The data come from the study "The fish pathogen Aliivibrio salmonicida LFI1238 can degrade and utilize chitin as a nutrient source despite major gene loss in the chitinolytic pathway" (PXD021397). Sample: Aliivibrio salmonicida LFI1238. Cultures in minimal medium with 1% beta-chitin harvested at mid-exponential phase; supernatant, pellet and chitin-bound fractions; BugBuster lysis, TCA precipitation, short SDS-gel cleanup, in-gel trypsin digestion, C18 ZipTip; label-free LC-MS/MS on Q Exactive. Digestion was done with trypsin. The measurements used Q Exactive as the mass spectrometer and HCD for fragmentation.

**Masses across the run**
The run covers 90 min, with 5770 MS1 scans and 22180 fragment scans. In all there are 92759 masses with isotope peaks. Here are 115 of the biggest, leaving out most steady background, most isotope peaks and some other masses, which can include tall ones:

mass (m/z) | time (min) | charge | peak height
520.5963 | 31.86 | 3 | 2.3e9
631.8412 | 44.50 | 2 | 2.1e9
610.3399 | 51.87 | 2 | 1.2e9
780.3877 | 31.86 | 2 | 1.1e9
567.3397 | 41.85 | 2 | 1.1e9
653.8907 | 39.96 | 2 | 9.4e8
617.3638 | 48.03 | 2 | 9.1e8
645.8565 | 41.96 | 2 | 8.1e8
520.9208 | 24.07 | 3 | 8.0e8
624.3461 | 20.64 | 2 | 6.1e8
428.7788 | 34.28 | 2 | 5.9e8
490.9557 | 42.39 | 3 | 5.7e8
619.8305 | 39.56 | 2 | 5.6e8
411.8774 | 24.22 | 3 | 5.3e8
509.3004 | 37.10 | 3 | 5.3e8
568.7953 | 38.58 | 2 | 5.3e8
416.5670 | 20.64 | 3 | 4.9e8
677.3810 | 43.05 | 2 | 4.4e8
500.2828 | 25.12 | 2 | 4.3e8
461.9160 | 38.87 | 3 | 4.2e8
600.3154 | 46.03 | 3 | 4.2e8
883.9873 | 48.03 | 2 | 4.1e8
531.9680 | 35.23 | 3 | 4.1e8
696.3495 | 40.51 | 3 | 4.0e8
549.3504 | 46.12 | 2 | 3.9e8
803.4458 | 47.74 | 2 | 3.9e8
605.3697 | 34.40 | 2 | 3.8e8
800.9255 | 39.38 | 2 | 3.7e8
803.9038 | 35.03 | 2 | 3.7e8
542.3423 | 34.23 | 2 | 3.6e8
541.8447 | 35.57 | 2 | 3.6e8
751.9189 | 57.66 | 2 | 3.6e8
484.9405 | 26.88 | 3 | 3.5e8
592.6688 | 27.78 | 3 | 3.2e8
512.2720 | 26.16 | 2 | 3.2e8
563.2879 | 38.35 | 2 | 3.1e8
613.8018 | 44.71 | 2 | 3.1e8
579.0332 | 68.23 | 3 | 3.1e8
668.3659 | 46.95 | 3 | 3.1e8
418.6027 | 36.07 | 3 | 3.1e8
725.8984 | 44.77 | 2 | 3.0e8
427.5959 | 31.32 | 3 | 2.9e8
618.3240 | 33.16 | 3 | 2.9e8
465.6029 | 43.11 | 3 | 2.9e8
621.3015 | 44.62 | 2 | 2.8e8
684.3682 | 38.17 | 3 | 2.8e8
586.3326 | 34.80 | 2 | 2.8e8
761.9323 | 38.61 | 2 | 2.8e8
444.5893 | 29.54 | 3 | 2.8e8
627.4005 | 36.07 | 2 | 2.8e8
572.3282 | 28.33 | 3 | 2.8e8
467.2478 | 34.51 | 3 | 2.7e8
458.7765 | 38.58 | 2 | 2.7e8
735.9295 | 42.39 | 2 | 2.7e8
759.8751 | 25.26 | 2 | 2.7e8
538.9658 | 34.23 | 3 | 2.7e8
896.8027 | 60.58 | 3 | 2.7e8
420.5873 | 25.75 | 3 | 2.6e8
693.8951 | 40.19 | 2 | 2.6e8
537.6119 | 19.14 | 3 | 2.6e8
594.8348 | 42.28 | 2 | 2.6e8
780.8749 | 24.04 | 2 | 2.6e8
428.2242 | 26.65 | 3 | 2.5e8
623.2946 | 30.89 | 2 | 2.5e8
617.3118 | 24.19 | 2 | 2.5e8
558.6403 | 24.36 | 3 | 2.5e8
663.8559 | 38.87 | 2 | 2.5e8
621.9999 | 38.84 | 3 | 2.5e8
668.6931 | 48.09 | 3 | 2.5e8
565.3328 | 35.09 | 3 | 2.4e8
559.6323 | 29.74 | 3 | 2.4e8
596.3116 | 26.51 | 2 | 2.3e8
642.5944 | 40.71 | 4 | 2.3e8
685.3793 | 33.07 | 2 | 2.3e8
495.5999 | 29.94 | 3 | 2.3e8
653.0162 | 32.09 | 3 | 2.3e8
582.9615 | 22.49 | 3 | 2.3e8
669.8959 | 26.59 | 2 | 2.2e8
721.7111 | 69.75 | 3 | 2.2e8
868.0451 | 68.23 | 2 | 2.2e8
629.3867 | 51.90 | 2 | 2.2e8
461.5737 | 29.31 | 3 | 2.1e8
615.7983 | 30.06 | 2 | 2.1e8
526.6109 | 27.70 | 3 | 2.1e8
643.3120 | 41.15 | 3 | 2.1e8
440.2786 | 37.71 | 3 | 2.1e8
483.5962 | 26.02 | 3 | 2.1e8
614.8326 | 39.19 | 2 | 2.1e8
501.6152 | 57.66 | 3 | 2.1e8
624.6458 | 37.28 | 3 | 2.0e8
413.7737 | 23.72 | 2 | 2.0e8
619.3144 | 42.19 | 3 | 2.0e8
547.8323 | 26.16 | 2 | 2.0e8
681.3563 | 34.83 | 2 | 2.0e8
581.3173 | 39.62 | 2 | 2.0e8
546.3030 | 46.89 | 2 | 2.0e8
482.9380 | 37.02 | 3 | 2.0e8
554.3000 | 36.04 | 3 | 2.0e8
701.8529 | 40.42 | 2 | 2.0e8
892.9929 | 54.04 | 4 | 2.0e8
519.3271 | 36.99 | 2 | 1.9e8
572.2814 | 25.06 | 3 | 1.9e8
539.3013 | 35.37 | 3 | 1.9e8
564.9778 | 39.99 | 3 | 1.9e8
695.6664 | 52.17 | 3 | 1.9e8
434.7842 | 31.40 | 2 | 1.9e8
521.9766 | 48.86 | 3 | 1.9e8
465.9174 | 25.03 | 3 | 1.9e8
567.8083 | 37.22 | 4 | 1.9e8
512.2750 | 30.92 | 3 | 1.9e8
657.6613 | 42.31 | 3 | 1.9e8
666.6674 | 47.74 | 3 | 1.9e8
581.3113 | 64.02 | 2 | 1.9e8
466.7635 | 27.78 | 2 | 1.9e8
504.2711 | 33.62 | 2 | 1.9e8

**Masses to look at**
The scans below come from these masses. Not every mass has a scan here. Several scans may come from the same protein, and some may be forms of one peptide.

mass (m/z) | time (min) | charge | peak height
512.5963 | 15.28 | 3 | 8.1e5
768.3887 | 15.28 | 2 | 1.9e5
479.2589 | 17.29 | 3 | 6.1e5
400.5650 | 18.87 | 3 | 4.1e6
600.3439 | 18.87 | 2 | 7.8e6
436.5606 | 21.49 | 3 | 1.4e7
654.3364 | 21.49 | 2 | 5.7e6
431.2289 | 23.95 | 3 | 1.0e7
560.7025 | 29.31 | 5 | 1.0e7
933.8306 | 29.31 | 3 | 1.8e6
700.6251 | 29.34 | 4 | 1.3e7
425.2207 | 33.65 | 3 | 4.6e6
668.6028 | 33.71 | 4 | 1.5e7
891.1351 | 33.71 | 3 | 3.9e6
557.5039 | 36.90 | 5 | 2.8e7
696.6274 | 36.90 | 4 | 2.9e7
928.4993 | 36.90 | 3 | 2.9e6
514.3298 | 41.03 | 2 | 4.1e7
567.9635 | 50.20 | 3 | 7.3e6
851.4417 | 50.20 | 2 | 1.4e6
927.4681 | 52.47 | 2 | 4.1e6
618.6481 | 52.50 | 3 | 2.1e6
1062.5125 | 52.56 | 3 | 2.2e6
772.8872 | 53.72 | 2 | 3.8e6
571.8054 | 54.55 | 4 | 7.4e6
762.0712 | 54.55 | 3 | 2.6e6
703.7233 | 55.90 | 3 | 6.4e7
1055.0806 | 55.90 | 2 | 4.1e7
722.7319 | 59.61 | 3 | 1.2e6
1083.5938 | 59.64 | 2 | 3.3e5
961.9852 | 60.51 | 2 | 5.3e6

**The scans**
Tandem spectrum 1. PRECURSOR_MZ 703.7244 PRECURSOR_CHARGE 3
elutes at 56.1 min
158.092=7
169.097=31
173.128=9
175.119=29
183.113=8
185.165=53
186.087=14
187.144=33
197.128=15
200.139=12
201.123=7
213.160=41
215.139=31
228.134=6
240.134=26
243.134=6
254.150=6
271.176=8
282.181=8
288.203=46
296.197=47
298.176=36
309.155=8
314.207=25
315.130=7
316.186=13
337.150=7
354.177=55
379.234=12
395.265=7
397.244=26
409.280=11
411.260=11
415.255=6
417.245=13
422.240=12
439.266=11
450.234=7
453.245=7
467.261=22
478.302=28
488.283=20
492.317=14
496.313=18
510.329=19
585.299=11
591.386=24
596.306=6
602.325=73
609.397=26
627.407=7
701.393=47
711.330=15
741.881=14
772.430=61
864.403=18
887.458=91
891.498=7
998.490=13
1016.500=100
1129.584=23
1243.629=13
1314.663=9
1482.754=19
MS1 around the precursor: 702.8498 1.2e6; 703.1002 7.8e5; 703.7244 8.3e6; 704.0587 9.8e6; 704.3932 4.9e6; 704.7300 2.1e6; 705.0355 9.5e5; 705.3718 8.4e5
Candidate sequences: {"VLTITVPAANIEDAVNAELR": "very strong, 99%"}
Protein: Trigger factor (tig, B6EHK2)
Ion assignments:
y1-NH3 158.092
PA internal 169.097
TV-CO internal 173.128
y1 175.119
TV-H2O internal 183.113
a2 185.165
AN internal 186.087
LT-CO internal 187.144
VP internal 197.128
NI-CO internal 200.139
TV internal 201.123
b2 213.160
LT internal 215.139
NI internal 228.134
PAA internal 240.134
IE internal 243.134
y2-NH3 271.176
y2 288.203
b3-H2O 296.197
TVP internal 298.176
b3 314.207
NAE internal 315.130
TIT internal 316.186
PAAN internal 354.177
b4-H2O 409.280
ITVP internal 411.260
TITV internal 415.255
y3 417.245
PAANI internal 467.261
y4 488.283
b5-H2O 510.329
y5-NH3 585.299
PAANIE internal 596.306
y5 602.325
b6-H2O 609.397
b6 627.407
y6 701.393
y14++ 741.881
y7 772.430
y8 887.458
y9-H2O 998.490
y9 1016.500
y10 1129.584
y11 1243.629
y12 1314.663
y14 1482.754

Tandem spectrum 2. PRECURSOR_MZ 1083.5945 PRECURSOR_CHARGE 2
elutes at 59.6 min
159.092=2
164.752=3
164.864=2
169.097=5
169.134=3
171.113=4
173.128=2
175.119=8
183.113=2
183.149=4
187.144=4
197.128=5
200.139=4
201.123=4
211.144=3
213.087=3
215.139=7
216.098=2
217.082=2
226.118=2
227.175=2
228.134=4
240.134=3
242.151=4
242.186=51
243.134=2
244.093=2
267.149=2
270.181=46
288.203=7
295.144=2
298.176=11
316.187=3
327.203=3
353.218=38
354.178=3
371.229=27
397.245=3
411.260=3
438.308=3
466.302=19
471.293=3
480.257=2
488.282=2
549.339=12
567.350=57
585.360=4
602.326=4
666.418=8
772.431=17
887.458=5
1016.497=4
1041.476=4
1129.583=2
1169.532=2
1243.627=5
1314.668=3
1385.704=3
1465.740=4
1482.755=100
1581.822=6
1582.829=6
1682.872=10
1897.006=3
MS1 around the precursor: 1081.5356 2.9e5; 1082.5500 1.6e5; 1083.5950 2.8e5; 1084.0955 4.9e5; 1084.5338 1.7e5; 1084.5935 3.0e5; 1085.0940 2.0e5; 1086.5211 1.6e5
Relative to scan 1, this peptide measures about 57.02 Da heavier. Recurring here: that scan's y5, y7, y8, y9, y10, y11, y12 and y14. Moved by the same mass: scan 1's b2 to 270.181, b3 to 371.229.
Candidate sequences: {"[Carbamidomethyl]-VLTITVPAANIEDAVNAELR": "moderate, 70%", "another sequence or form": "very weak, 30%"}
Protein: Trigger factor (tig, B6EHK2), if the peptide is right
Ion assignments:
PA internal 169.097
VP-CO internal 169.134
AV internal 171.113
TV-CO internal 173.128
y1 175.119
TV-H2O internal 183.113
LT-CO internal 187.144
VP internal 197.128
NI-CO internal 200.139
TV internal 201.123
LT internal 215.139
NI internal 228.134
PAA internal 240.134
a2 242.186
IE internal 243.134
b2 270.181
y2 288.203
TVP internal 298.176
TIT internal 316.187
b3-H2O 353.218
PAAN internal 354.178
b3 371.229
ITVP internal 411.260
b4-H2O 466.302
y4 488.282
b5-H2O 567.350
b5 585.360
y5 602.326
b6-H2O 666.418
y7 772.431
y8 887.458
y9 1016.497
y10 1129.583
y11 1243.627
y12 1314.668
y13 1385.704
y14-NH3 1465.740
y14 1482.755
y15 1581.822
y15 iso1 1582.829
y16 1682.872
y18 1897.006

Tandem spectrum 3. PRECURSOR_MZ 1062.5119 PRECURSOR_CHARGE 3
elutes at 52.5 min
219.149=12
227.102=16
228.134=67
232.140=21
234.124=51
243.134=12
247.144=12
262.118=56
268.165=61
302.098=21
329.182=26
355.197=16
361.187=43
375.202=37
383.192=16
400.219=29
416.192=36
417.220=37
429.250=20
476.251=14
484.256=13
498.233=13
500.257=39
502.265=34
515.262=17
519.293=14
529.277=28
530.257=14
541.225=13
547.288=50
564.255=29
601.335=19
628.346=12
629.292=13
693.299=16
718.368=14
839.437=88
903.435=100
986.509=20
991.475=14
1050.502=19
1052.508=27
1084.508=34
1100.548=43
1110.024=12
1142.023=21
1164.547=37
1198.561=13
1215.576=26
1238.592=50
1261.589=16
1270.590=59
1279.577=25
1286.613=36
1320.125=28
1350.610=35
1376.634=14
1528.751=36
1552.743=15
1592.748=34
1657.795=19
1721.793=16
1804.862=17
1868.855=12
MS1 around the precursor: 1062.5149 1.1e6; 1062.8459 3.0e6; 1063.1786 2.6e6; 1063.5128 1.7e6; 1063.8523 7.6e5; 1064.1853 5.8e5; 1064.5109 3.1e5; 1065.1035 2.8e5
Candidate sequences: {"ATINFVGSIDGELFEGGKADNFPLEM[Oxidation]GQGR": "very strong, 99%"}
Protein: Trigger factor (tig, B6EHK2)
Ion assignments:
FV-CO internal 219.149
IN internal 228.134
y2 232.140
NF-CO internal 234.124
EL internal 243.134
FV internal 247.144
NF internal 262.118
b3-H2O 268.165
DGE internal 302.098
TIN internal 329.182
NFV internal 361.187
INF internal 375.202
b4-NH3 383.192
b4 400.219
y4 417.220
TINF internal 476.251
y5-CH4SO 500.257
a5 519.293
b5-H2O 529.277
b5-NH3 530.257
b5 547.288
y5 564.255
b6-H2O 628.346
y6 693.299
y8-CH4SO 839.437
y8 903.435
y9-CH4SO 986.509
y18++ 991.475
y9 1050.502
y20-CH4SO++ 1052.508
y20++ 1084.508
y10-CH4SO 1100.548
y21-CH4SO++ 1110.024
y21++ 1142.023
y10 1164.547
y22++ 1198.561
y11-CH4SO 1215.576
y24-CH4SO++ 1238.592
y24-H2O++ 1261.589
y24++ 1270.590
y11 1279.577
y12-CH4SO 1286.613
y25++ 1320.125
y12 1350.610
b26-NH3++ 1376.634
y15-CH4SO 1528.751
y15 1592.748
y16-CH4SO 1657.795
y16 1721.793
y17-CH4SO 1804.862
y17 1868.855

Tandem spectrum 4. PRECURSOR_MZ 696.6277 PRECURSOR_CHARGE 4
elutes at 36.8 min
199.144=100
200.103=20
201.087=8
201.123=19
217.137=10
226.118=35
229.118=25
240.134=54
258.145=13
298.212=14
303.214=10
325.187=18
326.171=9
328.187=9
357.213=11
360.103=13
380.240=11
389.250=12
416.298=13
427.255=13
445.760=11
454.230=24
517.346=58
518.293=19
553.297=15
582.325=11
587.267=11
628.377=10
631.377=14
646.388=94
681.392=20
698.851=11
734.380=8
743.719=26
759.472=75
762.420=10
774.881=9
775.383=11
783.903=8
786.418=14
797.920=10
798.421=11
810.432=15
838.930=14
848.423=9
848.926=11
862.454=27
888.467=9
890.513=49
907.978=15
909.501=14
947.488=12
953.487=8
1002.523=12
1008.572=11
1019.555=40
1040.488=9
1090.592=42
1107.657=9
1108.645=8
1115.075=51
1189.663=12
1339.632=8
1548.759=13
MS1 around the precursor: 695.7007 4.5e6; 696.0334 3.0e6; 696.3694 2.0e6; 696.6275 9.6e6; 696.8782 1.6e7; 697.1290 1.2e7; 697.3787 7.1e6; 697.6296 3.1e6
Candidate sequences: {"VVVEKPQVEVKDEDVAEMLETLRK": "very strong, 98%"}
Protein: Trigger factor (tig, B6EHK2)
Ion assignments:
b2 199.144
AE internal 201.087
VE-CO internal 201.123
PQ internal 226.118
VE internal 229.118
EK-H2O internal 240.134
EK internal 258.145
b3 298.212
y2 303.214
PQV internal 325.187
VVE internal 328.187
VEK internal 357.213
DED internal 360.103
y6++ 380.240
y3 416.298
b4 427.255
y7++ 445.760
PQVE internal 454.230
y4 517.346
PQVEV internal 553.297
y5-H2O 628.377
y5 646.388
PQVEVK internal 681.392
y19+++ 743.719
y6 759.472
y13++ 774.881
y13++ iso1 775.383
y20+++ 786.418
b14++ 797.920
b14++ iso1 798.421
y14++ 838.930
y22+++ 862.454
y15++ 888.467
y7 890.513
b17++ 947.488
y17++ 1002.523
b9 1008.572
y8 1019.555
y9 1090.592
y19++ 1115.075
y10 1189.663
y13 1548.759

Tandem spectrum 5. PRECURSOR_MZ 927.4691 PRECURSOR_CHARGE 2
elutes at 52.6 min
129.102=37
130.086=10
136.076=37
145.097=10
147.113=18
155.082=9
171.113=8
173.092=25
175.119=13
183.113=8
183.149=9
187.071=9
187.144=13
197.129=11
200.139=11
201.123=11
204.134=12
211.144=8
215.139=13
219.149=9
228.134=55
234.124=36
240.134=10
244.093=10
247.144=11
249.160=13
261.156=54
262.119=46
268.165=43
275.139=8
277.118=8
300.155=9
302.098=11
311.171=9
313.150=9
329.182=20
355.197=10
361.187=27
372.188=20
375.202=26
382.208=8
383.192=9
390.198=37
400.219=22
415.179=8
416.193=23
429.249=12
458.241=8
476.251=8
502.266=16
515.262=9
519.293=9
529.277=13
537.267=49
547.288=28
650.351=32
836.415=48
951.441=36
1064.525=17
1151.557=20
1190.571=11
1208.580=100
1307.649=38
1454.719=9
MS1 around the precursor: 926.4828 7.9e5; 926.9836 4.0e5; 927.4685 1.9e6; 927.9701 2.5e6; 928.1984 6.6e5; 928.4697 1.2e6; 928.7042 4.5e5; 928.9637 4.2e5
Relative to scan 3, this peptide measures about 1331.59 Da lighter. Recurring here: scan 3's b4 and b5. Shifted by that mass: that scan's y15 to 261.156 (y3 here), y16 to 390.198 (y4 here), y17 to 537.267 (y5 here).
Candidate sequences: {"ATINFVGSIDGELFEGGK": "very strong, 99%"}
Protein: Trigger factor (tig, B6EHK2)
Ion assignments:
y1-H2O 129.102
y1-NH3 130.086
a2 145.097
y1 147.113
b2-H2O 155.082
b2 173.092
SI-H2O internal 183.113
GE internal 187.071
TI-CO internal 187.144
TI-H2O internal 197.129
IN-CO internal 200.139
SI internal 201.123
y2 204.134
TI internal 215.139
FV-CO internal 219.149
IN internal 228.134
NF-CO internal 234.124
EGG internal 244.093
FV internal 247.144
y3 261.156
NF internal 262.119
b3-H2O 268.165
FE internal 277.118
GEL internal 300.155
DGE internal 302.098
TIN-H2O internal 311.171
TIN internal 329.182
NFV internal 361.187
y4-H2O 372.188
INF internal 375.202
b4-H2O 382.208
b4-NH3 383.192
y4 390.198
b4 400.219
TINF internal 476.251
a5 519.293
b5-H2O 529.277
y5 537.267
b5 547.288
y6 650.351
y8 836.415
y9 951.441
y10 1064.525
y11 1151.557
y12-H2O 1190.571
y12 1208.580
y13 1307.649
y14 1454.719

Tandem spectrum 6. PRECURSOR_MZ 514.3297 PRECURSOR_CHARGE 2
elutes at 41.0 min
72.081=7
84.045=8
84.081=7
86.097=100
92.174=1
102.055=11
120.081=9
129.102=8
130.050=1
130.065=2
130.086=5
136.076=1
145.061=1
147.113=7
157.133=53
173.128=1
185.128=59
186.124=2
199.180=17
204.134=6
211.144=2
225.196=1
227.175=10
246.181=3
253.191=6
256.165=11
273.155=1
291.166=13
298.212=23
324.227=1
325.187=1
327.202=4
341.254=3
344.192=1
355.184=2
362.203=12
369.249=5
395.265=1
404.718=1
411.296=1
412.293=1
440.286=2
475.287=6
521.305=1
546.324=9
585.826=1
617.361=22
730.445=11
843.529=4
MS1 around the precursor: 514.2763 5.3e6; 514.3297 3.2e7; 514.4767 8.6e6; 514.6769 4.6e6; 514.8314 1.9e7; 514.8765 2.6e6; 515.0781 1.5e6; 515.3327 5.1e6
Candidate sequences: {"ALLLAALASGK": "very strong, 99%"}
Protein: 3-phosphoshikimate 1-carboxyvinyltransferase (aroA, B6EIX8)
Ion assignments:
imm K-NH3 84.081
imm L/I 86.097
y1-H2O 129.102
y1-NH3 130.086
SG internal 145.061
y1 147.113
a2 157.133
b2 185.128
y2-H2O 186.124
LL-CO internal 199.180
y2 204.134
LL internal 227.175
LAA internal 256.165
y3-H2O 273.155
y3 291.166
b3 298.212
AALA internal 327.202
y4-H2O 344.192
y4 362.203
LLAA internal 369.249
b4 411.296
y5 475.287
y6 546.324
y7 617.361
y8 730.445
y9 843.529

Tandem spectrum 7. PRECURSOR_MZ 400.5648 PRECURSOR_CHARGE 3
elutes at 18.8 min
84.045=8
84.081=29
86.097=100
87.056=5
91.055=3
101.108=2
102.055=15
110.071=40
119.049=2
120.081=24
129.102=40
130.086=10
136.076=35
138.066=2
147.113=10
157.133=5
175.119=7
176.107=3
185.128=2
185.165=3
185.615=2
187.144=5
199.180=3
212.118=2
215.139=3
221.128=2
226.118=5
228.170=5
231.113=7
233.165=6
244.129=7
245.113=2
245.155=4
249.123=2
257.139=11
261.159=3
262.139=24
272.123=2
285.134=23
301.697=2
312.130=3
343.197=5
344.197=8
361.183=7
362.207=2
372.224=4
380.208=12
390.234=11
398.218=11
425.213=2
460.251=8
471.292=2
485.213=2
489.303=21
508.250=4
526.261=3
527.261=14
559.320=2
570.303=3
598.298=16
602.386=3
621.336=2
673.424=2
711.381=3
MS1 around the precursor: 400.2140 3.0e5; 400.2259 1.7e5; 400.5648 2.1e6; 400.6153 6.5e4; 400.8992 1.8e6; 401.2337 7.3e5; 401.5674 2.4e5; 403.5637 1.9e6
Candidate sequences: {"HFIEAIVKDK": "very strong, 99%"}
Protein: Trigger factor (tig, B6EHK2)
Ion assignments:
imm E-H2O 84.045
imm K-NH3 84.081
imm L/I 86.097
imm K 101.108
imm E 102.055
imm H 110.071
imm F 120.081
y1-H2O 129.102
y1-NH3 130.086
y1 147.113
AI-CO internal 157.133
AI internal 185.128
VK internal 228.170
FI-CO internal 233.165
y2-H2O 244.129
y2-NH3 245.113
y4++ 245.155
a2 257.139
FI internal 261.159
y2 262.139
b2 285.134
y5++ 301.697
VKD internal 343.197
y3-H2O 372.224
b3-H2O 380.208
y3 390.234
b3 398.218
y4-H2O 471.292
y4 489.303
b4 527.261
a5 570.303
b5 598.298
y5 602.386
y6 673.424
b6 711.381

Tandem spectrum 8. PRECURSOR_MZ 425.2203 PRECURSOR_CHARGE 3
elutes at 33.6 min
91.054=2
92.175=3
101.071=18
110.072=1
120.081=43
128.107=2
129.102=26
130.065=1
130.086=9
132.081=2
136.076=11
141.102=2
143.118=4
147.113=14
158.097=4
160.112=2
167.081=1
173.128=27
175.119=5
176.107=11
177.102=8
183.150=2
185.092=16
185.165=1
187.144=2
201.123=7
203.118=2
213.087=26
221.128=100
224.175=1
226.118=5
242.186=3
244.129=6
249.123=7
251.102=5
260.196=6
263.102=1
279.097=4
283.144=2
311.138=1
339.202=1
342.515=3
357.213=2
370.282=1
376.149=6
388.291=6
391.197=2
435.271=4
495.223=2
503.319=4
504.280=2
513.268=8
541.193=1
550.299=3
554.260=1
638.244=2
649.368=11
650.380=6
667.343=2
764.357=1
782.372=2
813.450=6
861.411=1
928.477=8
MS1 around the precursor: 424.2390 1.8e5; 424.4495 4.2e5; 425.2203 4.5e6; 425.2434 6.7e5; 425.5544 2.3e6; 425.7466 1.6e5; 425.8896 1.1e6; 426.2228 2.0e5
Candidate sequences: {"TFPDYFDKLK": "very strong, 99%"}
Protein: 3-phosphoshikimate 1-carboxyvinyltransferase (aroA, B6EIX8)
Ion assignments:
imm F 120.081
y1-H2O 129.102
y1-NH3 130.086
imm Y 136.076
y1 147.113
PD-CO internal 185.092
PD internal 213.087
a2 221.128
y2-H2O 242.186
DK internal 244.129
b2 249.123
DY-CO internal 251.102
y2 260.196
FD internal 263.102
DY internal 279.097
YF-CO internal 283.144
YF internal 311.138
y8+++ 342.515
DKL internal 357.213
y3-H2O 370.282
PDY internal 376.149
y3 388.291
FDK internal 391.197
y4 503.319
FDKL internal 504.280
y8++ 513.268
DYFD internal 541.193
YFDK internal 554.260
PDYFD internal 638.244
y5 650.380
y6 813.450
y7 928.477

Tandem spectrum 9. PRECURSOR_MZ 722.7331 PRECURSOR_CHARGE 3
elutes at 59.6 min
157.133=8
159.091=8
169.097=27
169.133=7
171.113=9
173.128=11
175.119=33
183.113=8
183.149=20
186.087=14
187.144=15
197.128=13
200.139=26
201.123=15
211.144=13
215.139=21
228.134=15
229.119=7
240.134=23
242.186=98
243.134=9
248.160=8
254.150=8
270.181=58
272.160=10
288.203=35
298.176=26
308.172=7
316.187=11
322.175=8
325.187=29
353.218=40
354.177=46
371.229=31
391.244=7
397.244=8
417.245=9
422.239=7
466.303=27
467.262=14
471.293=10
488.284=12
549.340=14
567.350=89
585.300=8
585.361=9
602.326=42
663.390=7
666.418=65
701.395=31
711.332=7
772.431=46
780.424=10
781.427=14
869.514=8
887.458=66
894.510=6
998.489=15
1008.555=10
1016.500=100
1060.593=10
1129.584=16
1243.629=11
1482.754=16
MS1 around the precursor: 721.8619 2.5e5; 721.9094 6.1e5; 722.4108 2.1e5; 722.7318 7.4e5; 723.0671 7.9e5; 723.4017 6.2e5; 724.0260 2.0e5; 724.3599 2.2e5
Compared with scan 1, this peptide measures about 57.03 Da heavier. The peaks in common include that scan's y5, y6, y7, y8, y9, y10, y11 and y14. Shifted by that mass: that scan's b2 to 270.181, b3 to 371.229.
Candidate sequences: {"[Carbamidomethyl]-VLTITVPAANIEDAVNAELR": "moderate, 75%", "another sequence or form": "very weak, 25%"}
Protein: Trigger factor (tig, B6EHK2), if the peptide is right
Ion assignments:
PA internal 169.097
VP-CO internal 169.133
AV internal 171.113
TV-CO internal 173.128
y1 175.119
TV-H2O internal 183.113
AN internal 186.087
LT-CO internal 187.144
VP internal 197.128
NI-CO internal 200.139
TV internal 201.123
LT internal 215.139
NI internal 228.134
PAA internal 240.134
a2 242.186
IE internal 243.134
b2 270.181
y2 288.203
TVP internal 298.176
TIT internal 316.187
b3-H2O 353.218
PAAN internal 354.177
b3 371.229
y3 417.245
b4-H2O 466.303
PAANI internal 467.262
y4 488.284
b5-H2O 567.350
y5-NH3 585.300
b5 585.361
y5 602.326
b6-H2O 666.418
y6 701.395
y7 772.431
y8 887.458
y9-H2O 998.489
y9 1016.500
y10 1129.584
y11 1243.629
y14 1482.754

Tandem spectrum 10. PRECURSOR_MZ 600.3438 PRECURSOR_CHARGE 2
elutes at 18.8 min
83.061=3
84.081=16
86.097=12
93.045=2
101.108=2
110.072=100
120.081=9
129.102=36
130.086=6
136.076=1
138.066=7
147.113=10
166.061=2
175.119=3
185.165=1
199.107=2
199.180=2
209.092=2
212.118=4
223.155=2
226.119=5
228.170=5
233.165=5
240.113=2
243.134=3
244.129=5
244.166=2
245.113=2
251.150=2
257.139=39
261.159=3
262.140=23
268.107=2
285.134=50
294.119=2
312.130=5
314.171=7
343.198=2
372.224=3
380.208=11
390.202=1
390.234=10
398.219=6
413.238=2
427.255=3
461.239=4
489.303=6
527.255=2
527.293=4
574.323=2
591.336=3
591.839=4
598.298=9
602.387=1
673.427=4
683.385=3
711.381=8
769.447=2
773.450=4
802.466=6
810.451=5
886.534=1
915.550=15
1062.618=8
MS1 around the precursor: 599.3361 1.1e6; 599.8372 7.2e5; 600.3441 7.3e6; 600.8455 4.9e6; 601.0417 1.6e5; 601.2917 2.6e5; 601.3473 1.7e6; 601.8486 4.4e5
Same neutral mass as scan 7, at another charge and at about the same time. The peaks in common include that scan's b5, b6, y1, y2, y3, y4, y5 and y6.
Candidate sequences: {"HFIEAIVKDK": "very strong, 99%"}
Protein: Trigger factor (tig, B6EHK2)
Ion assignments:
imm K-NH3 84.081
imm L/I 86.097
imm K 101.108
imm H 110.072
imm F 120.081
y1-H2O 129.102
y1-NH3 130.086
y1 147.113
VK internal 228.170
FI-CO internal 233.165
IE internal 243.134
y2-H2O 244.129
y2-NH3 245.113
a2 257.139
FI internal 261.159
y2 262.140
b2 285.134
IEA internal 314.171
VKD internal 343.198
y3-H2O 372.224
b3-H2O 380.208
FIE internal 390.202
y3 390.234
b3 398.219
EAIV internal 413.238
IEAI internal 427.255
FIEA internal 461.239
y4 489.303
b9++ 527.293
precursor-H2O++ 591.336
precursor-H2O++ iso1 591.839
b5 598.298
y5 602.387
y6 673.427
a6 683.385
b6 711.381
y7 802.466
b7 810.451
y8 915.550
y9 1062.618

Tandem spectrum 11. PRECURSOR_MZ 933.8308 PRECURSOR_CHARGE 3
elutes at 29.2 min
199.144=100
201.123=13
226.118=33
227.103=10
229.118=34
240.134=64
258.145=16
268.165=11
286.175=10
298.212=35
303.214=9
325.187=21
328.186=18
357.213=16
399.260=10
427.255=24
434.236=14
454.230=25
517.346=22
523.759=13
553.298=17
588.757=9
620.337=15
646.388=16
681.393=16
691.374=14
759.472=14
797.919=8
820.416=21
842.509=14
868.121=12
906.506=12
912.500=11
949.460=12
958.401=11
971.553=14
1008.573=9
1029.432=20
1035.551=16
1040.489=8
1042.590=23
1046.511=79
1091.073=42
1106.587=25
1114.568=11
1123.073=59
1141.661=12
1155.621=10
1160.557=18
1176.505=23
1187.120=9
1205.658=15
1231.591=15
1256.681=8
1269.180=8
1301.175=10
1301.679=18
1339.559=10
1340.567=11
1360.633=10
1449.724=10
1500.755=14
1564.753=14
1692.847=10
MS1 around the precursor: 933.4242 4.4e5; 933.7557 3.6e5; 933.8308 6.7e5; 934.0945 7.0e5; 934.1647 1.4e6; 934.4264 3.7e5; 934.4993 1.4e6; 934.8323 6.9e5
Relative to scan 4, this peptide measures about 15.99 Da heavier. Recurring here: that scan's b3, b4, b9, b14++, y2, y4, y5 and y6. Shifted by that mass: scan 4's y7 to 906.506, y8 to 1035.551, y9 to 1106.587, y10 to 1205.658, y13 to 1564.753.
Candidate sequences: {"VVVEKPQVEVKDEDVAEM[Oxidation]LETLRK": "very strong, 99%"}
Protein: Trigger factor (tig, B6EHK2)
Ion assignments:
b2 199.144
b3 298.212
y2 303.214
PQV internal 325.187
VVE internal 328.186
VEK internal 357.213
a4 399.260
b4 427.255
PQVE internal 454.230
y4 517.346
PQVEV internal 553.298
y5 646.388
PQVEVK internal 681.393
y6 759.472
b14++ 797.919
y7-CH4SO 842.509
y7 906.506
precursor-CH4SO+++ 912.500
y8-CH4SO 971.553
b9 1008.573
y8 1035.551
y9-CH4SO 1042.590
y19-CH4SO++ 1091.073
y9 1106.587
y19-NH3++ 1114.568
y19++ 1123.073
y10-CH4SO 1141.661
y20++ 1187.120
y10 1205.658
y11-CH4SO 1256.681
y22-CH4SO++ 1269.180
y22++ 1301.175
y22++ iso1 1301.679
y12 1449.724
y13-CH4SO 1500.755
y13 1564.753
y14 1692.847
Likely interfering peptide: YGENSHQAAAFYVEANPEEASVSTAR/3 at m/z 933.43, with y4 434.236, y6 620.337, y7 691.374, y8 820.416, y9 949.460, b9 958.401, b10 1029.432, y10 1046.511, y11 1160.557, b11 1176.505, y12 1231.591, y13 1360.633

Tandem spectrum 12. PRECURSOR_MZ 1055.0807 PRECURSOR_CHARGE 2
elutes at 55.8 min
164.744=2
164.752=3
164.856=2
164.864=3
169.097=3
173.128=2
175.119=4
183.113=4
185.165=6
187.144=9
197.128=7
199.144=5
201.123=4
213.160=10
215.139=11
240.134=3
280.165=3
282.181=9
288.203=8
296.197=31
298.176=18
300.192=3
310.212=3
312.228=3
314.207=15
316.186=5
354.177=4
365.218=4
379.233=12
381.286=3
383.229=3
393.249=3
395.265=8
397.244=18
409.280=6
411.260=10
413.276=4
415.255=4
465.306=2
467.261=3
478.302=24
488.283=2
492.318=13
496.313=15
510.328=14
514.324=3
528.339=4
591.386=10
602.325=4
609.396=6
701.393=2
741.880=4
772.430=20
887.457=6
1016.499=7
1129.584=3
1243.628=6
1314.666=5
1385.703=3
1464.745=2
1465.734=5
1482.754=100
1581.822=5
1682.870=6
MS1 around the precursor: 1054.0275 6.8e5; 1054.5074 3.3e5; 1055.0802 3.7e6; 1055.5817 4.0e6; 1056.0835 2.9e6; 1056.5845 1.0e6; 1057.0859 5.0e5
Same neutral mass as scan 1, in a different charge state and at about the same time. Shared peaks include that scan's y7, y8, y9, y10, y11, y12, y14 and y14++.
Candidate sequences: {"VLTITVPAANIEDAVNAELR": "very strong, 99%"}
Protein: Trigger factor (tig, B6EHK2)
Ion assignments:
PA internal 169.097
TV-CO internal 173.128
y1 175.119
TV-H2O internal 183.113
a2 185.165
LT-CO internal 187.144
VP internal 197.128
TV internal 201.123
b2 213.160
LT internal 215.139
PAA internal 240.134
TVP-H2O internal 280.165
y2 288.203
b3-H2O 296.197
TVP internal 298.176
b3 314.207
TIT internal 316.186
PAAN internal 354.177
b4-H2O 409.280
ITVP internal 411.260
TITV internal 415.255
PAANI internal 467.261
y4 488.283
b5-H2O 510.328
b5 528.339
y5 602.325
b6-H2O 609.396
y6 701.393
y14++ 741.880
y7 772.430
y8 887.457
y9 1016.499
y10 1129.584
y11 1243.628
y12 1314.666
y13 1385.703
y14-H2O 1464.745
y14-NH3 1465.734
y14 1482.754
y15 1581.822
y16 1682.870

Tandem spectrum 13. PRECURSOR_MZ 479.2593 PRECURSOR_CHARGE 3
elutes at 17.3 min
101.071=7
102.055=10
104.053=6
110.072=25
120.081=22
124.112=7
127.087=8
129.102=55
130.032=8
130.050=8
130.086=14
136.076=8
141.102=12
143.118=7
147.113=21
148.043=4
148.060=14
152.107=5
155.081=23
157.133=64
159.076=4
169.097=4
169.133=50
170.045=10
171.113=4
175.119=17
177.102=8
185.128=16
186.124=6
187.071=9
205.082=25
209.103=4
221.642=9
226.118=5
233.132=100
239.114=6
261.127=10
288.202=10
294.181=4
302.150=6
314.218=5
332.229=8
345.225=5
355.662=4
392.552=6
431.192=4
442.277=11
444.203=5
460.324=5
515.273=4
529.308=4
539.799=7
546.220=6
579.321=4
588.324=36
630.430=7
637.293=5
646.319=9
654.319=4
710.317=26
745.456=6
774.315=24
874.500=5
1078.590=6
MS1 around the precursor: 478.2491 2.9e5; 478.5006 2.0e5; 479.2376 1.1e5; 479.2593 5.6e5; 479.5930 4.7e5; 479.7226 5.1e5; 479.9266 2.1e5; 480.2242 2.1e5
Candidate sequences: {"M[Oxidation]IPGFEDGIKGKK": "very strong, 99%"}
Protein: Trigger factor (tig, B6EHK2)
Ion assignments:
imm E 102.055
imm M 104.053
imm F 120.081
y1-H2O 129.102
y1-NH3 130.086
y1 147.113
a2 233.132
b2 261.127
b3-CH4SO 294.181
PGF internal 302.150
y3-H2O 314.218
y3 332.229
y11+++ 392.552
PGFE internal 431.192
y4 460.324
y10++ 539.799
PGFED internal 546.220
y11-H2O++ 579.321
y11++ 588.324
y6 630.430
y7 745.456
y8 874.500
y10 1078.590

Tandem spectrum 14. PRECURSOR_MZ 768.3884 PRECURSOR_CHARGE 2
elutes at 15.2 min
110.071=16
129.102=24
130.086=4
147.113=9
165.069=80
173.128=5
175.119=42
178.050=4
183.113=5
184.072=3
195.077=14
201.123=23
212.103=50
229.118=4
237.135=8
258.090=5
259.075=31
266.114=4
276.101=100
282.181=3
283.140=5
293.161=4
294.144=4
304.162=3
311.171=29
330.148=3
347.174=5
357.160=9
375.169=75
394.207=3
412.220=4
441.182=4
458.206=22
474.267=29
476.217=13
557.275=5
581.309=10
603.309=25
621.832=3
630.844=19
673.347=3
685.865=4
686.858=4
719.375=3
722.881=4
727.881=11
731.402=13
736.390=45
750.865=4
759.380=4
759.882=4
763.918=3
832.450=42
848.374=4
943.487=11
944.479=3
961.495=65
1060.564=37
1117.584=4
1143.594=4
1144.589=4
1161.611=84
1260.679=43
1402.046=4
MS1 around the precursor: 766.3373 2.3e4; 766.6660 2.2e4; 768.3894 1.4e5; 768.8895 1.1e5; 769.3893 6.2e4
Candidate sequences: {"M[Oxidation]QVTVETKEGLER": "very strong, 99%"}
Protein: Trigger factor (tig, B6EHK2)
Ion assignments:
VT-CO internal 173.128
y1 175.119
VT-H2O internal 183.113
VT internal 201.123
b2-CH4SO 212.103
VE internal 229.118
b2-H2O 258.090
b2-NH3 259.075
b2 276.101
y2 304.162
b3-CH4SO 311.171
a3 347.174
b3-H2O 357.160
b3 375.169
b4-CH4SO 412.220
b4-H2O 458.206
y4 474.267
b4 476.217
b5-H2O 557.275
y10++ 581.309
y5 603.309
y11-H2O++ 621.832
y11++ 630.844
y12-H2O++ 685.865
y6 731.402
precursor-CH4SO++ 736.390
precursor-H2O++ 759.380
precursor-NH3++ 759.882
y7 832.450
y8-H2O 943.487
y8 961.495
y9 1060.564
y10-H2O 1143.594
y10-NH3 1144.589
y10 1161.611
y11 1260.679

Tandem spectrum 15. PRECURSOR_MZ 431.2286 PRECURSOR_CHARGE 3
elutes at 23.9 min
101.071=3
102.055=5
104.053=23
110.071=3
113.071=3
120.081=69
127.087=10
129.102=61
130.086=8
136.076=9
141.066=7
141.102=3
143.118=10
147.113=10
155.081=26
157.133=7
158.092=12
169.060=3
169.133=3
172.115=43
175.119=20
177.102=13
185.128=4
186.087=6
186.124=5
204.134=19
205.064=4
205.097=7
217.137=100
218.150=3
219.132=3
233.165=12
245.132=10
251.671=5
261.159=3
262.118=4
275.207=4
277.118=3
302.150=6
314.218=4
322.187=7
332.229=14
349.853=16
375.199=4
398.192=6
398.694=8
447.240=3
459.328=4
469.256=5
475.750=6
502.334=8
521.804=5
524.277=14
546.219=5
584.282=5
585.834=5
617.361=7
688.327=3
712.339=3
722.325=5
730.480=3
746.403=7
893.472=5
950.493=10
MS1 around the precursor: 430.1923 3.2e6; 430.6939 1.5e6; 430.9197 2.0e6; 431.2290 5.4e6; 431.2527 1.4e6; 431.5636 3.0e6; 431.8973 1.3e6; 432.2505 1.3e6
Candidate sequences: {"MIPGFEDGIKGK": "very strong, 99%"}
Protein: Trigger factor (tig, B6EHK2)
Ion assignments:
imm E 102.055
imm M 104.053
imm F 120.081
PG-CO internal 127.087
y1-H2O 129.102
y1-NH3 130.086
y1 147.113
PG internal 155.081
GF-CO internal 177.102
y2-H2O 186.124
y2 204.134
GF internal 205.097
a2 217.137
b2 245.132
y5++ 251.671
FE internal 277.118
PGF internal 302.150
y3-H2O 314.218
y3 332.229
y10+++ 349.853
y8++ 447.240
y9++ 475.750
y5 502.334
y10++ 524.277
PGFED internal 546.219
y6 617.361
y7 746.403
y8 893.472
y9 950.493

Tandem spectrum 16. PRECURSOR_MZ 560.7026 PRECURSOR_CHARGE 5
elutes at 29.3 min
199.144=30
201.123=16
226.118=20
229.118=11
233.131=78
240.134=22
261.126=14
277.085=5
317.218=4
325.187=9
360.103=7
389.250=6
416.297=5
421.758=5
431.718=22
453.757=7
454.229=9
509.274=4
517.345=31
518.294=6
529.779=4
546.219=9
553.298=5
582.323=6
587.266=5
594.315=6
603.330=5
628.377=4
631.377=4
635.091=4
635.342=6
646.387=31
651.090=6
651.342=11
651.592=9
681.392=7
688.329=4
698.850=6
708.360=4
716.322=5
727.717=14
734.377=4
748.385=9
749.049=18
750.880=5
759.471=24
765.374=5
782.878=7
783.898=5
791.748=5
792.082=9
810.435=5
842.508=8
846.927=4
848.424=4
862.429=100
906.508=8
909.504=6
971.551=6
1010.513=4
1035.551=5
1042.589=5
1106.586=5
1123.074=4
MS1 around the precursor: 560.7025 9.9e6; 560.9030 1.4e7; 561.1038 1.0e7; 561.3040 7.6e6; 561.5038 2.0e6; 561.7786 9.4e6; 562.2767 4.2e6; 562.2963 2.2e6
The same neutral mass as scan 11, at another charge and at about the same time. Recurring here: scan 11's b2, y4, y5, y6, y7, y8, y9 and y19++.
Candidate sequences: {"VVVEKPQVEVKDEDVAEM[Oxidation]LETLRK": "very strong, 99%"}
Protein: Trigger factor (tig, B6EHK2)
Ion assignments:
b2 199.144
PQV internal 325.187
DED internal 360.103
y3 416.297
y7-CH4SO++ 421.758
y7++ 453.757
PQVE internal 454.229
y8-H2O++ 509.274
y4 517.345
PQVEV internal 553.298
y10++ 603.330
y5-H2O 628.377
y5 646.387
PQVEVK internal 681.392
y19+++ 749.049
y13-CH4SO++ 750.880
y6 759.471
y13++ 782.878
y20+++ 791.748
y20+++ iso1 792.082
y7-CH4SO 842.508
y14++ 846.927
y7 906.508
y8-CH4SO 971.551
y17++ 1010.513
y8 1035.551
y9-CH4SO 1042.589
y9 1106.586
y19++ 1123.074

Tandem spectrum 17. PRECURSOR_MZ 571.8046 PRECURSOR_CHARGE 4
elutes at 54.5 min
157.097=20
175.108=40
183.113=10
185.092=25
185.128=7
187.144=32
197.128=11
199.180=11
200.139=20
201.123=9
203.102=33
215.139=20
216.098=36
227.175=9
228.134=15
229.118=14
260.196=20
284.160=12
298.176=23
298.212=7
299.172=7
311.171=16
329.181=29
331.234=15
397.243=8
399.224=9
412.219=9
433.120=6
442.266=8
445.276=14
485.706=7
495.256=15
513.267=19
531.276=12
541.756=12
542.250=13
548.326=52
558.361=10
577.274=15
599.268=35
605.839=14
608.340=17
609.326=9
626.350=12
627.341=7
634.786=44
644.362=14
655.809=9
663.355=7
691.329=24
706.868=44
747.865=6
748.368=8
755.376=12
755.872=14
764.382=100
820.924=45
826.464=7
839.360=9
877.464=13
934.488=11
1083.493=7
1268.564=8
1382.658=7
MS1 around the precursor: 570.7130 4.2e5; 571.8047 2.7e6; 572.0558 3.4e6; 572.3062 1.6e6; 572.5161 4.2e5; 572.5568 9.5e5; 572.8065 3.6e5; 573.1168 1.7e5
Candidate sequences: {"TTLTNLLDSDDIRHMLNALK": "very strong, 99%"}
Protein: 3-phosphoshikimate 1-carboxyvinyltransferase (aroA, B6EIX8)
Ion assignments:
a2 175.108
b2-H2O 185.092
AL internal 185.128
TL-CO internal 187.144
TL-H2O internal 197.128
LL-CO internal 199.180
NL-CO internal 200.139
LD-CO internal 201.123
b2 203.102
TL internal 215.139
TN internal 216.098
LL internal 227.175
NL internal 228.134
LD internal 229.118
y2 260.196
b3-H2O 298.176
LNA internal 299.172
LTN-H2O internal 311.171
LTN internal 329.181
y3 331.234
b4-H2O 399.224
DSDD internal 433.120
LTNL internal 442.266
y4 445.276
b5-H2O 513.267
b5 531.276
y9++ 548.326
y5 558.361
y10++ 605.839
b6-H2O 626.350
b6 644.362
y11++ 663.355
y12++ 706.868
y13-H2O++ 755.376
y13-NH3++ 755.872
y13++ 764.382
y14++ 820.924
y7 826.464
y15++ 877.464
y16++ 934.488

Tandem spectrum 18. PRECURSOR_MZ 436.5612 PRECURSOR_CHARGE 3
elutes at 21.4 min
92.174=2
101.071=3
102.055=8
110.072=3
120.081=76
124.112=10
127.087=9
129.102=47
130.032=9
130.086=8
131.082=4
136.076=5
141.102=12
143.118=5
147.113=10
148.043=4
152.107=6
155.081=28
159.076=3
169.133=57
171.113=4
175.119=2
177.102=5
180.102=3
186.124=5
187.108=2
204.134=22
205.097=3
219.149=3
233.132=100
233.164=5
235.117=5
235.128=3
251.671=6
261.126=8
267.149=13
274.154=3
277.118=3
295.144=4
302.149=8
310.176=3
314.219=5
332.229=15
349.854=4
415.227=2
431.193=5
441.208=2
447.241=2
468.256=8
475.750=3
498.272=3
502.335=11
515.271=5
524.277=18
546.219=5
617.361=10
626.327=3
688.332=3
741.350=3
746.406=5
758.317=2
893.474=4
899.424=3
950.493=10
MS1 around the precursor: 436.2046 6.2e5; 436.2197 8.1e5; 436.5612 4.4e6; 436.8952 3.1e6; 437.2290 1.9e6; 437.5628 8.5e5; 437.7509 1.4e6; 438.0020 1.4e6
Against scan 15, the neutral mass is about 16.00 Da heavier. The peaks in common include scan 15's y6, y7, y8, y8++, y9, y9++, y10++ and y10+++. Moved by the same mass: scan 15's b2 to 261.126.
Candidate sequences: {"M[Oxidation]IPGFEDGIKGK": "very strong, 99%"}
Protein: Trigger factor (tig, B6EHK2)
Ion assignments:
imm E 102.055
imm F 120.081
PG-CO internal 127.087
y1-H2O 129.102
y1-NH3 130.086
GI-CO internal 143.118
y1 147.113
PG internal 155.081
GI internal 171.113
GF-CO internal 177.102
y2-H2O 186.124
y2-NH3 187.108
y2 204.134
GF internal 205.097
a2 233.132
y5++ 251.671
b2 261.126
FE internal 277.118
PGF internal 302.149
y3-H2O 314.219
y3 332.229
y10+++ 349.854
precursor-CH4SO+++ 415.227
PGFE internal 431.193
y8++ 447.241
y9++ 475.750
b5-CH4SO 498.272
y5 502.335
y10-H2O++ 515.271
y10++ 524.277
PGFED internal 546.219
y6 617.361
y7 746.406
y8 893.474
y9 950.493

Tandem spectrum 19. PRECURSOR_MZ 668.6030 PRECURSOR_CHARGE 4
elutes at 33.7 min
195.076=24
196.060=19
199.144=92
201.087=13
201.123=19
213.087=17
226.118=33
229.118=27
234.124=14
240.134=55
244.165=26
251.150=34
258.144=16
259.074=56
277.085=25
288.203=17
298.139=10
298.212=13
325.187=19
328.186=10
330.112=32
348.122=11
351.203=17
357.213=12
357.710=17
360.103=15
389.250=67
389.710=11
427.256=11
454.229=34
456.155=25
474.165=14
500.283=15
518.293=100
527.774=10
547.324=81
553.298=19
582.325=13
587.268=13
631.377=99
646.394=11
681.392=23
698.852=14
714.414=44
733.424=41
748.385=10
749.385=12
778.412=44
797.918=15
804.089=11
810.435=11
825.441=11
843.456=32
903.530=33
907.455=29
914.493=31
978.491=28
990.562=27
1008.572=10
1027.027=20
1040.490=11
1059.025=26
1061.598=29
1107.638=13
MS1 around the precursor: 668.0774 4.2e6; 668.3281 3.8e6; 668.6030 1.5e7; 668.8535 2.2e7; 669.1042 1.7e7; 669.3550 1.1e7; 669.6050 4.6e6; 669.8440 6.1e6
Relative to scan 11, this peptide measures about 128.09 Da lighter. The peaks in common include that scan's b2, b3, b4, b9 and b14++. Shifted by that mass: scan 11's y4 to 389.250 (y3 here), y5 to 518.293 (y4 here), y6 to 631.377 (y5 here), y7 to 778.412 (y6 here), y8 to 907.455 (y7 here).
Candidate sequences: {"VVVEKPQVEVKDEDVAEM[Oxidation]LETLR": "very strong, 99%"}
Protein: Trigger factor (tig, B6EHK2)
Ion assignments:
b2 199.144
y2 288.203
b3 298.212
PQV internal 325.187
VVE internal 328.186
AEM[Oxidation]-H2O internal 330.112
AEM[Oxidation] internal 348.122
VEK internal 357.213
y6-CH4SO++ 357.710
DED internal 360.103
y3 389.250
y6++ 389.710
b4 427.256
y7++ 454.229
y4-H2O 500.283
y4 518.293
PQVEV internal 553.298
y5 631.377
PQVEVK internal 681.392
y6-CH4SO 714.414
y6 778.412
b14++ 797.918
y7-CH4SO 843.456
y7 907.455
y8-CH4SO 914.493
y8 978.491
b9-H2O 990.562
b9 1008.572
y18-CH4SO++ 1027.027
y18++ 1059.025
b10 1107.638

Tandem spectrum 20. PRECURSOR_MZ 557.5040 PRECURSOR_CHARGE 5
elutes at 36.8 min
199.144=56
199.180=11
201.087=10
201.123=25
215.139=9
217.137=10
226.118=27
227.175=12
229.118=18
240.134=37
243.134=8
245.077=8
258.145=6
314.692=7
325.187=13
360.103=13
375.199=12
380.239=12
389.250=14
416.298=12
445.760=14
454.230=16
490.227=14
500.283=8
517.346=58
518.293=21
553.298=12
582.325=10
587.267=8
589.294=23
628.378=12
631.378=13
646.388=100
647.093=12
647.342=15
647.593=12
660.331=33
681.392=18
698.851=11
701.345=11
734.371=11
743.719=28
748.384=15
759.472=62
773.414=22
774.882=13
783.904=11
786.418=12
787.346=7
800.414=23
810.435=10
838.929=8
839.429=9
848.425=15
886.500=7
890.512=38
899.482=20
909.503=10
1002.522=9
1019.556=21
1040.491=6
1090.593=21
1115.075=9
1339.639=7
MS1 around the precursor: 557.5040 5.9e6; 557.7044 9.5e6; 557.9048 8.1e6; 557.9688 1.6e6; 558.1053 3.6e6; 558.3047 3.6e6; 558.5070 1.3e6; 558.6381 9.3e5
The same neutral mass as scan 4, in a different charge state and at about the same time. Shared peaks include that scan's y8, y9, y13++, y14++, y17++, y19++, y19+++ and y20+++.
Candidate sequences: {"VVVEKPQVEVKDEDVAEMLETLRK": "very strong, 98%"}
Protein: Trigger factor (tig, B6EHK2)
Ion assignments:
b2 199.144
AE internal 201.087
VE-CO internal 201.123
TL internal 215.139
PQ internal 226.118
VE internal 229.118
EK-H2O internal 240.134
LE internal 243.134
DE internal 245.077
EK internal 258.145
y5-H2O++ 314.692
PQV internal 325.187
DED internal 360.103
y6++ 380.239
y3 416.298
y7++ 445.760
PQVE internal 454.230
ETLR internal 500.283
y4 517.346
PQVEV internal 553.298
y5-H2O 628.378
y5 646.388
PQVEVK internal 681.392
y19+++ 743.719
y6 759.472
y13++ 774.882
y20+++ 786.418
y14++ 838.929
y14++ iso1 839.429
y7 890.512
y17++ 1002.522
y8 1019.556
y9 1090.593
y19++ 1115.075
Likely interfering peptide: KGDEISAVVLAVDAER/3 at m/z 557.97, with y3 375.199, y4 490.227, y5 589.294, y6 660.331, b7 701.345, y7 773.414, b8 800.414, b9 899.482

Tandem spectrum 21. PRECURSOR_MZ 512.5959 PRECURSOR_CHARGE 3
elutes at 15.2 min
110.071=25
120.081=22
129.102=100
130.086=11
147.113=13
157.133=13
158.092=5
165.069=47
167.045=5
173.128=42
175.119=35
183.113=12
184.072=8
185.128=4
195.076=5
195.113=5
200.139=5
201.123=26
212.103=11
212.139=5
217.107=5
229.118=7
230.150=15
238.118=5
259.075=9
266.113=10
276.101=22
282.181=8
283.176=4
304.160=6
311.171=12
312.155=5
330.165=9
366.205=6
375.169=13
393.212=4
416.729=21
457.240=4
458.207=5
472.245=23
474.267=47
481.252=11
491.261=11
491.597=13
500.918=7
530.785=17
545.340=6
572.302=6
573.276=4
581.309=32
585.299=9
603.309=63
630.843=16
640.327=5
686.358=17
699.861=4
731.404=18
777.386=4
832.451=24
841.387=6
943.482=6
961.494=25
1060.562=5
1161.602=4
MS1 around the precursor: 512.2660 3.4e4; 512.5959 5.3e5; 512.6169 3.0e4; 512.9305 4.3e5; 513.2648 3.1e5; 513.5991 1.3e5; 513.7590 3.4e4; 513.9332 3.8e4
The same neutral mass as scan 14, at another charge and at about the same time. The peaks in common include that scan's y5, y6, y7, y8, y9, y10, y10++ and y11++.
Candidate sequences: {"M[Oxidation]QVTVETKEGLER": "very strong, 99%"}
Protein: Trigger factor (tig, B6EHK2)
Ion assignments:
y1-NH3 158.092
VT-CO internal 173.128
y1 175.119
VT-H2O internal 183.113
VT internal 201.123
b2-CH4SO 212.103
TK-H2O internal 212.139
VE internal 229.118
TK internal 230.150
b2-NH3 259.075
b2 276.101
y2 304.160
b3-CH4SO 311.171
TVE-H2O internal 312.155
TVE internal 330.165
y6++ 366.205
b3 375.169
y7++ 416.729
y4-NH3 457.240
b4-H2O 458.207
y8-H2O++ 472.245
y4 474.267
y8++ 481.252
precursor-CH4SO+++ 491.261
precursor-CH4SO+++ iso1 491.597
y9++ 530.785
y10-H2O++ 572.302
y10++ 581.309
y5-H2O 585.299
y5 603.309
y11++ 630.843
b6-CH4SO 640.327
y12-NH3++ 686.358
y6 731.404
y7 832.451
y8-H2O 943.482
y8 961.494
y9 1060.562
y10 1161.602

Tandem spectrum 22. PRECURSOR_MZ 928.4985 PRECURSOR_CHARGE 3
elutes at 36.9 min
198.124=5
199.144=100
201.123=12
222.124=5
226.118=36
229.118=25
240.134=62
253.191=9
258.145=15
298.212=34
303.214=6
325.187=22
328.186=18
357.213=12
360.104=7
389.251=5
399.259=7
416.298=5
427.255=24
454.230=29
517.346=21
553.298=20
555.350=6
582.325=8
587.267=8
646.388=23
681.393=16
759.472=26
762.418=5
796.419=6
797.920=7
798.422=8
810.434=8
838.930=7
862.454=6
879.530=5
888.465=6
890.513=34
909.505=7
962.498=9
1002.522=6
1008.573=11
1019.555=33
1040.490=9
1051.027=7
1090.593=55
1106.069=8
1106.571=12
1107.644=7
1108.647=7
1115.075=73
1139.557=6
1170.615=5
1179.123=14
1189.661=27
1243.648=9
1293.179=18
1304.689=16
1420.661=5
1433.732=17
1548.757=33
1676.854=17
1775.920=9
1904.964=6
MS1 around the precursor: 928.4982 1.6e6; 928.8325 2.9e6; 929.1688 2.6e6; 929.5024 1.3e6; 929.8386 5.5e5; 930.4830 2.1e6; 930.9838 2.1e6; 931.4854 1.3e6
The same neutral mass as scan 4, at another charge and at about the same time. Recurring here: that scan's y9, y10, y13, y14++, y15++, y17++, y19++ and y22+++.
Candidate sequences: {"VVVEKPQVEVKDEDVAEMLETLRK": "very strong, 99%"}
Protein: Trigger factor (tig, B6EHK2)
Ion assignments:
PQ-CO internal 198.124
b2 199.144
VE-CO internal 201.123
PQ internal 226.118
VE internal 229.118
EK-H2O internal 240.134
EK internal 258.145
b3 298.212
y2 303.214
PQV internal 325.187
VVE internal 328.186
VEK internal 357.213
DED internal 360.104
a4 399.259
y3 416.298
b4 427.255
PQVE internal 454.230
y4 517.346
PQVEV internal 553.298
b5 555.350
y5 646.388
PQVEVK internal 681.393
y6 759.472
b14++ 797.920
b14++ iso1 798.422
y14++ 838.930
y22+++ 862.454
b8 879.530
y15++ 888.465
y7 890.513
y17++ 1002.522
b9 1008.573
y8 1019.555
y9 1090.593
y19-H2O++ 1106.069
y19-NH3++ 1106.571
b10 1107.644
b10 iso1 1108.647
y19++ 1115.075
y20-NH3++ 1170.615
y20++ 1179.123
y10 1189.661
y21++ 1243.648
y22++ 1293.179
y11 1304.689
y12 1433.732
y13 1548.757
y14 1676.854
y15 1775.920
y16 1904.964

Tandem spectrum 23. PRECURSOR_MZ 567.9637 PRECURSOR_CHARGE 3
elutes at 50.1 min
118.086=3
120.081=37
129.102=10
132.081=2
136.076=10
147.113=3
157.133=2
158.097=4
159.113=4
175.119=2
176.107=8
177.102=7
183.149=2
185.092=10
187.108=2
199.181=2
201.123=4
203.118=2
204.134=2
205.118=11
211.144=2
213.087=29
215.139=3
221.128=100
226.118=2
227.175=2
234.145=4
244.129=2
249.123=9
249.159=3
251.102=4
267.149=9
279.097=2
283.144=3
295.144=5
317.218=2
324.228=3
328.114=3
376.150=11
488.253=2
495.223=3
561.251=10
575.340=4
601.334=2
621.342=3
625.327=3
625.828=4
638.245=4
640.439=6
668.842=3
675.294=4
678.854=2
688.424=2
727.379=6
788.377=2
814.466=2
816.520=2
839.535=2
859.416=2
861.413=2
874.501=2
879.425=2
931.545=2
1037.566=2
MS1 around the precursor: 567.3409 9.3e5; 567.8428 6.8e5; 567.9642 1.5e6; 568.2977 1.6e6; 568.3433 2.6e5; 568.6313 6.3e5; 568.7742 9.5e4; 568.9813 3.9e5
Relative to scan 8, this peptide measures about 428.23 Da heavier. The peaks in common include that scan's b2. Shifted by that mass, divided by the ion's charge: that scan's y1 to 575.340 (y5 here), y2 to 688.424 (y6 here), y3 to 816.520 (y7 here), y4 to 931.545 (y8 here), y8++ to 727.379 (y12++ here).
Candidate sequences: {"TFPDYFDKLKELSV": "very strong, 99%"}
Protein: 3-phosphoshikimate 1-carboxyvinyltransferase (aroA, B6EIX8)
Ion assignments:
y1 118.086
imm F 120.081
imm Y 136.076
PD-CO internal 185.092
y2-H2O 187.108
LS internal 201.123
y2 205.118
PD internal 213.087
a2 221.128
DK internal 244.129
b2 249.123
DY-CO internal 251.102
DY internal 279.097
PDY internal 376.150
y5 575.340
y10++ 621.342
PDYFD internal 638.245
y11++ 678.854
y6 688.424
y12++ 727.379
y7 816.520
y8 931.545

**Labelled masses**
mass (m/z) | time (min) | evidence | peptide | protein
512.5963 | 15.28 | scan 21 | M[Oxidation]QVTVETKEGLER | tig
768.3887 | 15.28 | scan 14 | M[Oxidation]QVTVETKEGLER | tig
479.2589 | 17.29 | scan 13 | M[Oxidation]IPGFEDGIKGKK | tig
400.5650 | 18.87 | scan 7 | HFIEAIVKDK | tig
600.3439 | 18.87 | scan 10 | HFIEAIVKDK | tig
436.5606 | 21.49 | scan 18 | M[Oxidation]IPGFEDGIKGK | tig
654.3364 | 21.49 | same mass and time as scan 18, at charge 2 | M[Oxidation]IPGFEDGIKGK | tig
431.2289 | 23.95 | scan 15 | MIPGFEDGIKGK | tig
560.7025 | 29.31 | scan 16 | VVVEKPQVEVKDEDVAEM[Oxidation]LETLRK | tig
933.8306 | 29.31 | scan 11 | VVVEKPQVEVKDEDVAEM[Oxidation]LETLRK | tig
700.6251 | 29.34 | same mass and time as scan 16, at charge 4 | VVVEKPQVEVKDEDVAEM[Oxidation]LETLRK | tig
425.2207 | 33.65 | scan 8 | TFPDYFDKLK | aroA
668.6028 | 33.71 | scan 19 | VVVEKPQVEVKDEDVAEM[Oxidation]LETLR | tig
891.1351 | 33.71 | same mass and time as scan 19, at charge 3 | VVVEKPQVEVKDEDVAEM[Oxidation]LETLR | tig
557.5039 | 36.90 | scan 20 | VVVEKPQVEVKDEDVAEMLETLRK | tig
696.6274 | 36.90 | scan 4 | VVVEKPQVEVKDEDVAEMLETLRK | tig
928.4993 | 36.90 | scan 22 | VVVEKPQVEVKDEDVAEMLETLRK | tig
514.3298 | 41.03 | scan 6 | ALLLAALASGK | aroA
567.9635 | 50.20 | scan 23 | TFPDYFDKLKELSV | aroA
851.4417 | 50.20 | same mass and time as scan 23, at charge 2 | TFPDYFDKLKELSV | aroA
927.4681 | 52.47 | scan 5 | ATINFVGSIDGELFEGGK | tig
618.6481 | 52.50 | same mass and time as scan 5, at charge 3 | ATINFVGSIDGELFEGGK | tig
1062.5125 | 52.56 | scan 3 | ATINFVGSIDGELFEGGKADNFPLEM[Oxidation]GQGR | tig
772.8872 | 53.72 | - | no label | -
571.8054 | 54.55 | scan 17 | TTLTNLLDSDDIRHMLNALK | aroA
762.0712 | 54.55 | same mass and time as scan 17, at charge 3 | TTLTNLLDSDDIRHMLNALK | aroA
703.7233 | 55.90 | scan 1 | VLTITVPAANIEDAVNAELR | tig
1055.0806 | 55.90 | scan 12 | VLTITVPAANIEDAVNAELR | tig
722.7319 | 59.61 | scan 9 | [Carbamidomethyl]-VLTITVPAANIEDAVNAELR (uncertain) | tig, if the peptide is right
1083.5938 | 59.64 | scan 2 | [Carbamidomethyl]-VLTITVPAANIEDAVNAELR (uncertain) | tig, if the peptide is right
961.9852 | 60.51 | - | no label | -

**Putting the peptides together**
- Scans 1, 3, 4, 5, 7, 10, 11, 12, 13, 14, 15, 16, 18, 19, 20, 21 and 22: 9 peptides of Trigger factor (tig, B6EHK2). These scans cover residues 1-33, 74-83, 123-146 and 164-206 of its 432 residues. Scans 2 and 9 may belong here too.
- Scans 6, 8, 17 and 23: 4 peptides of 3-phosphoshikimate 1-carboxyvinyltransferase (aroA, B6EIX8). These scans cover residues 28-58 and 414-427 of its 427 residues.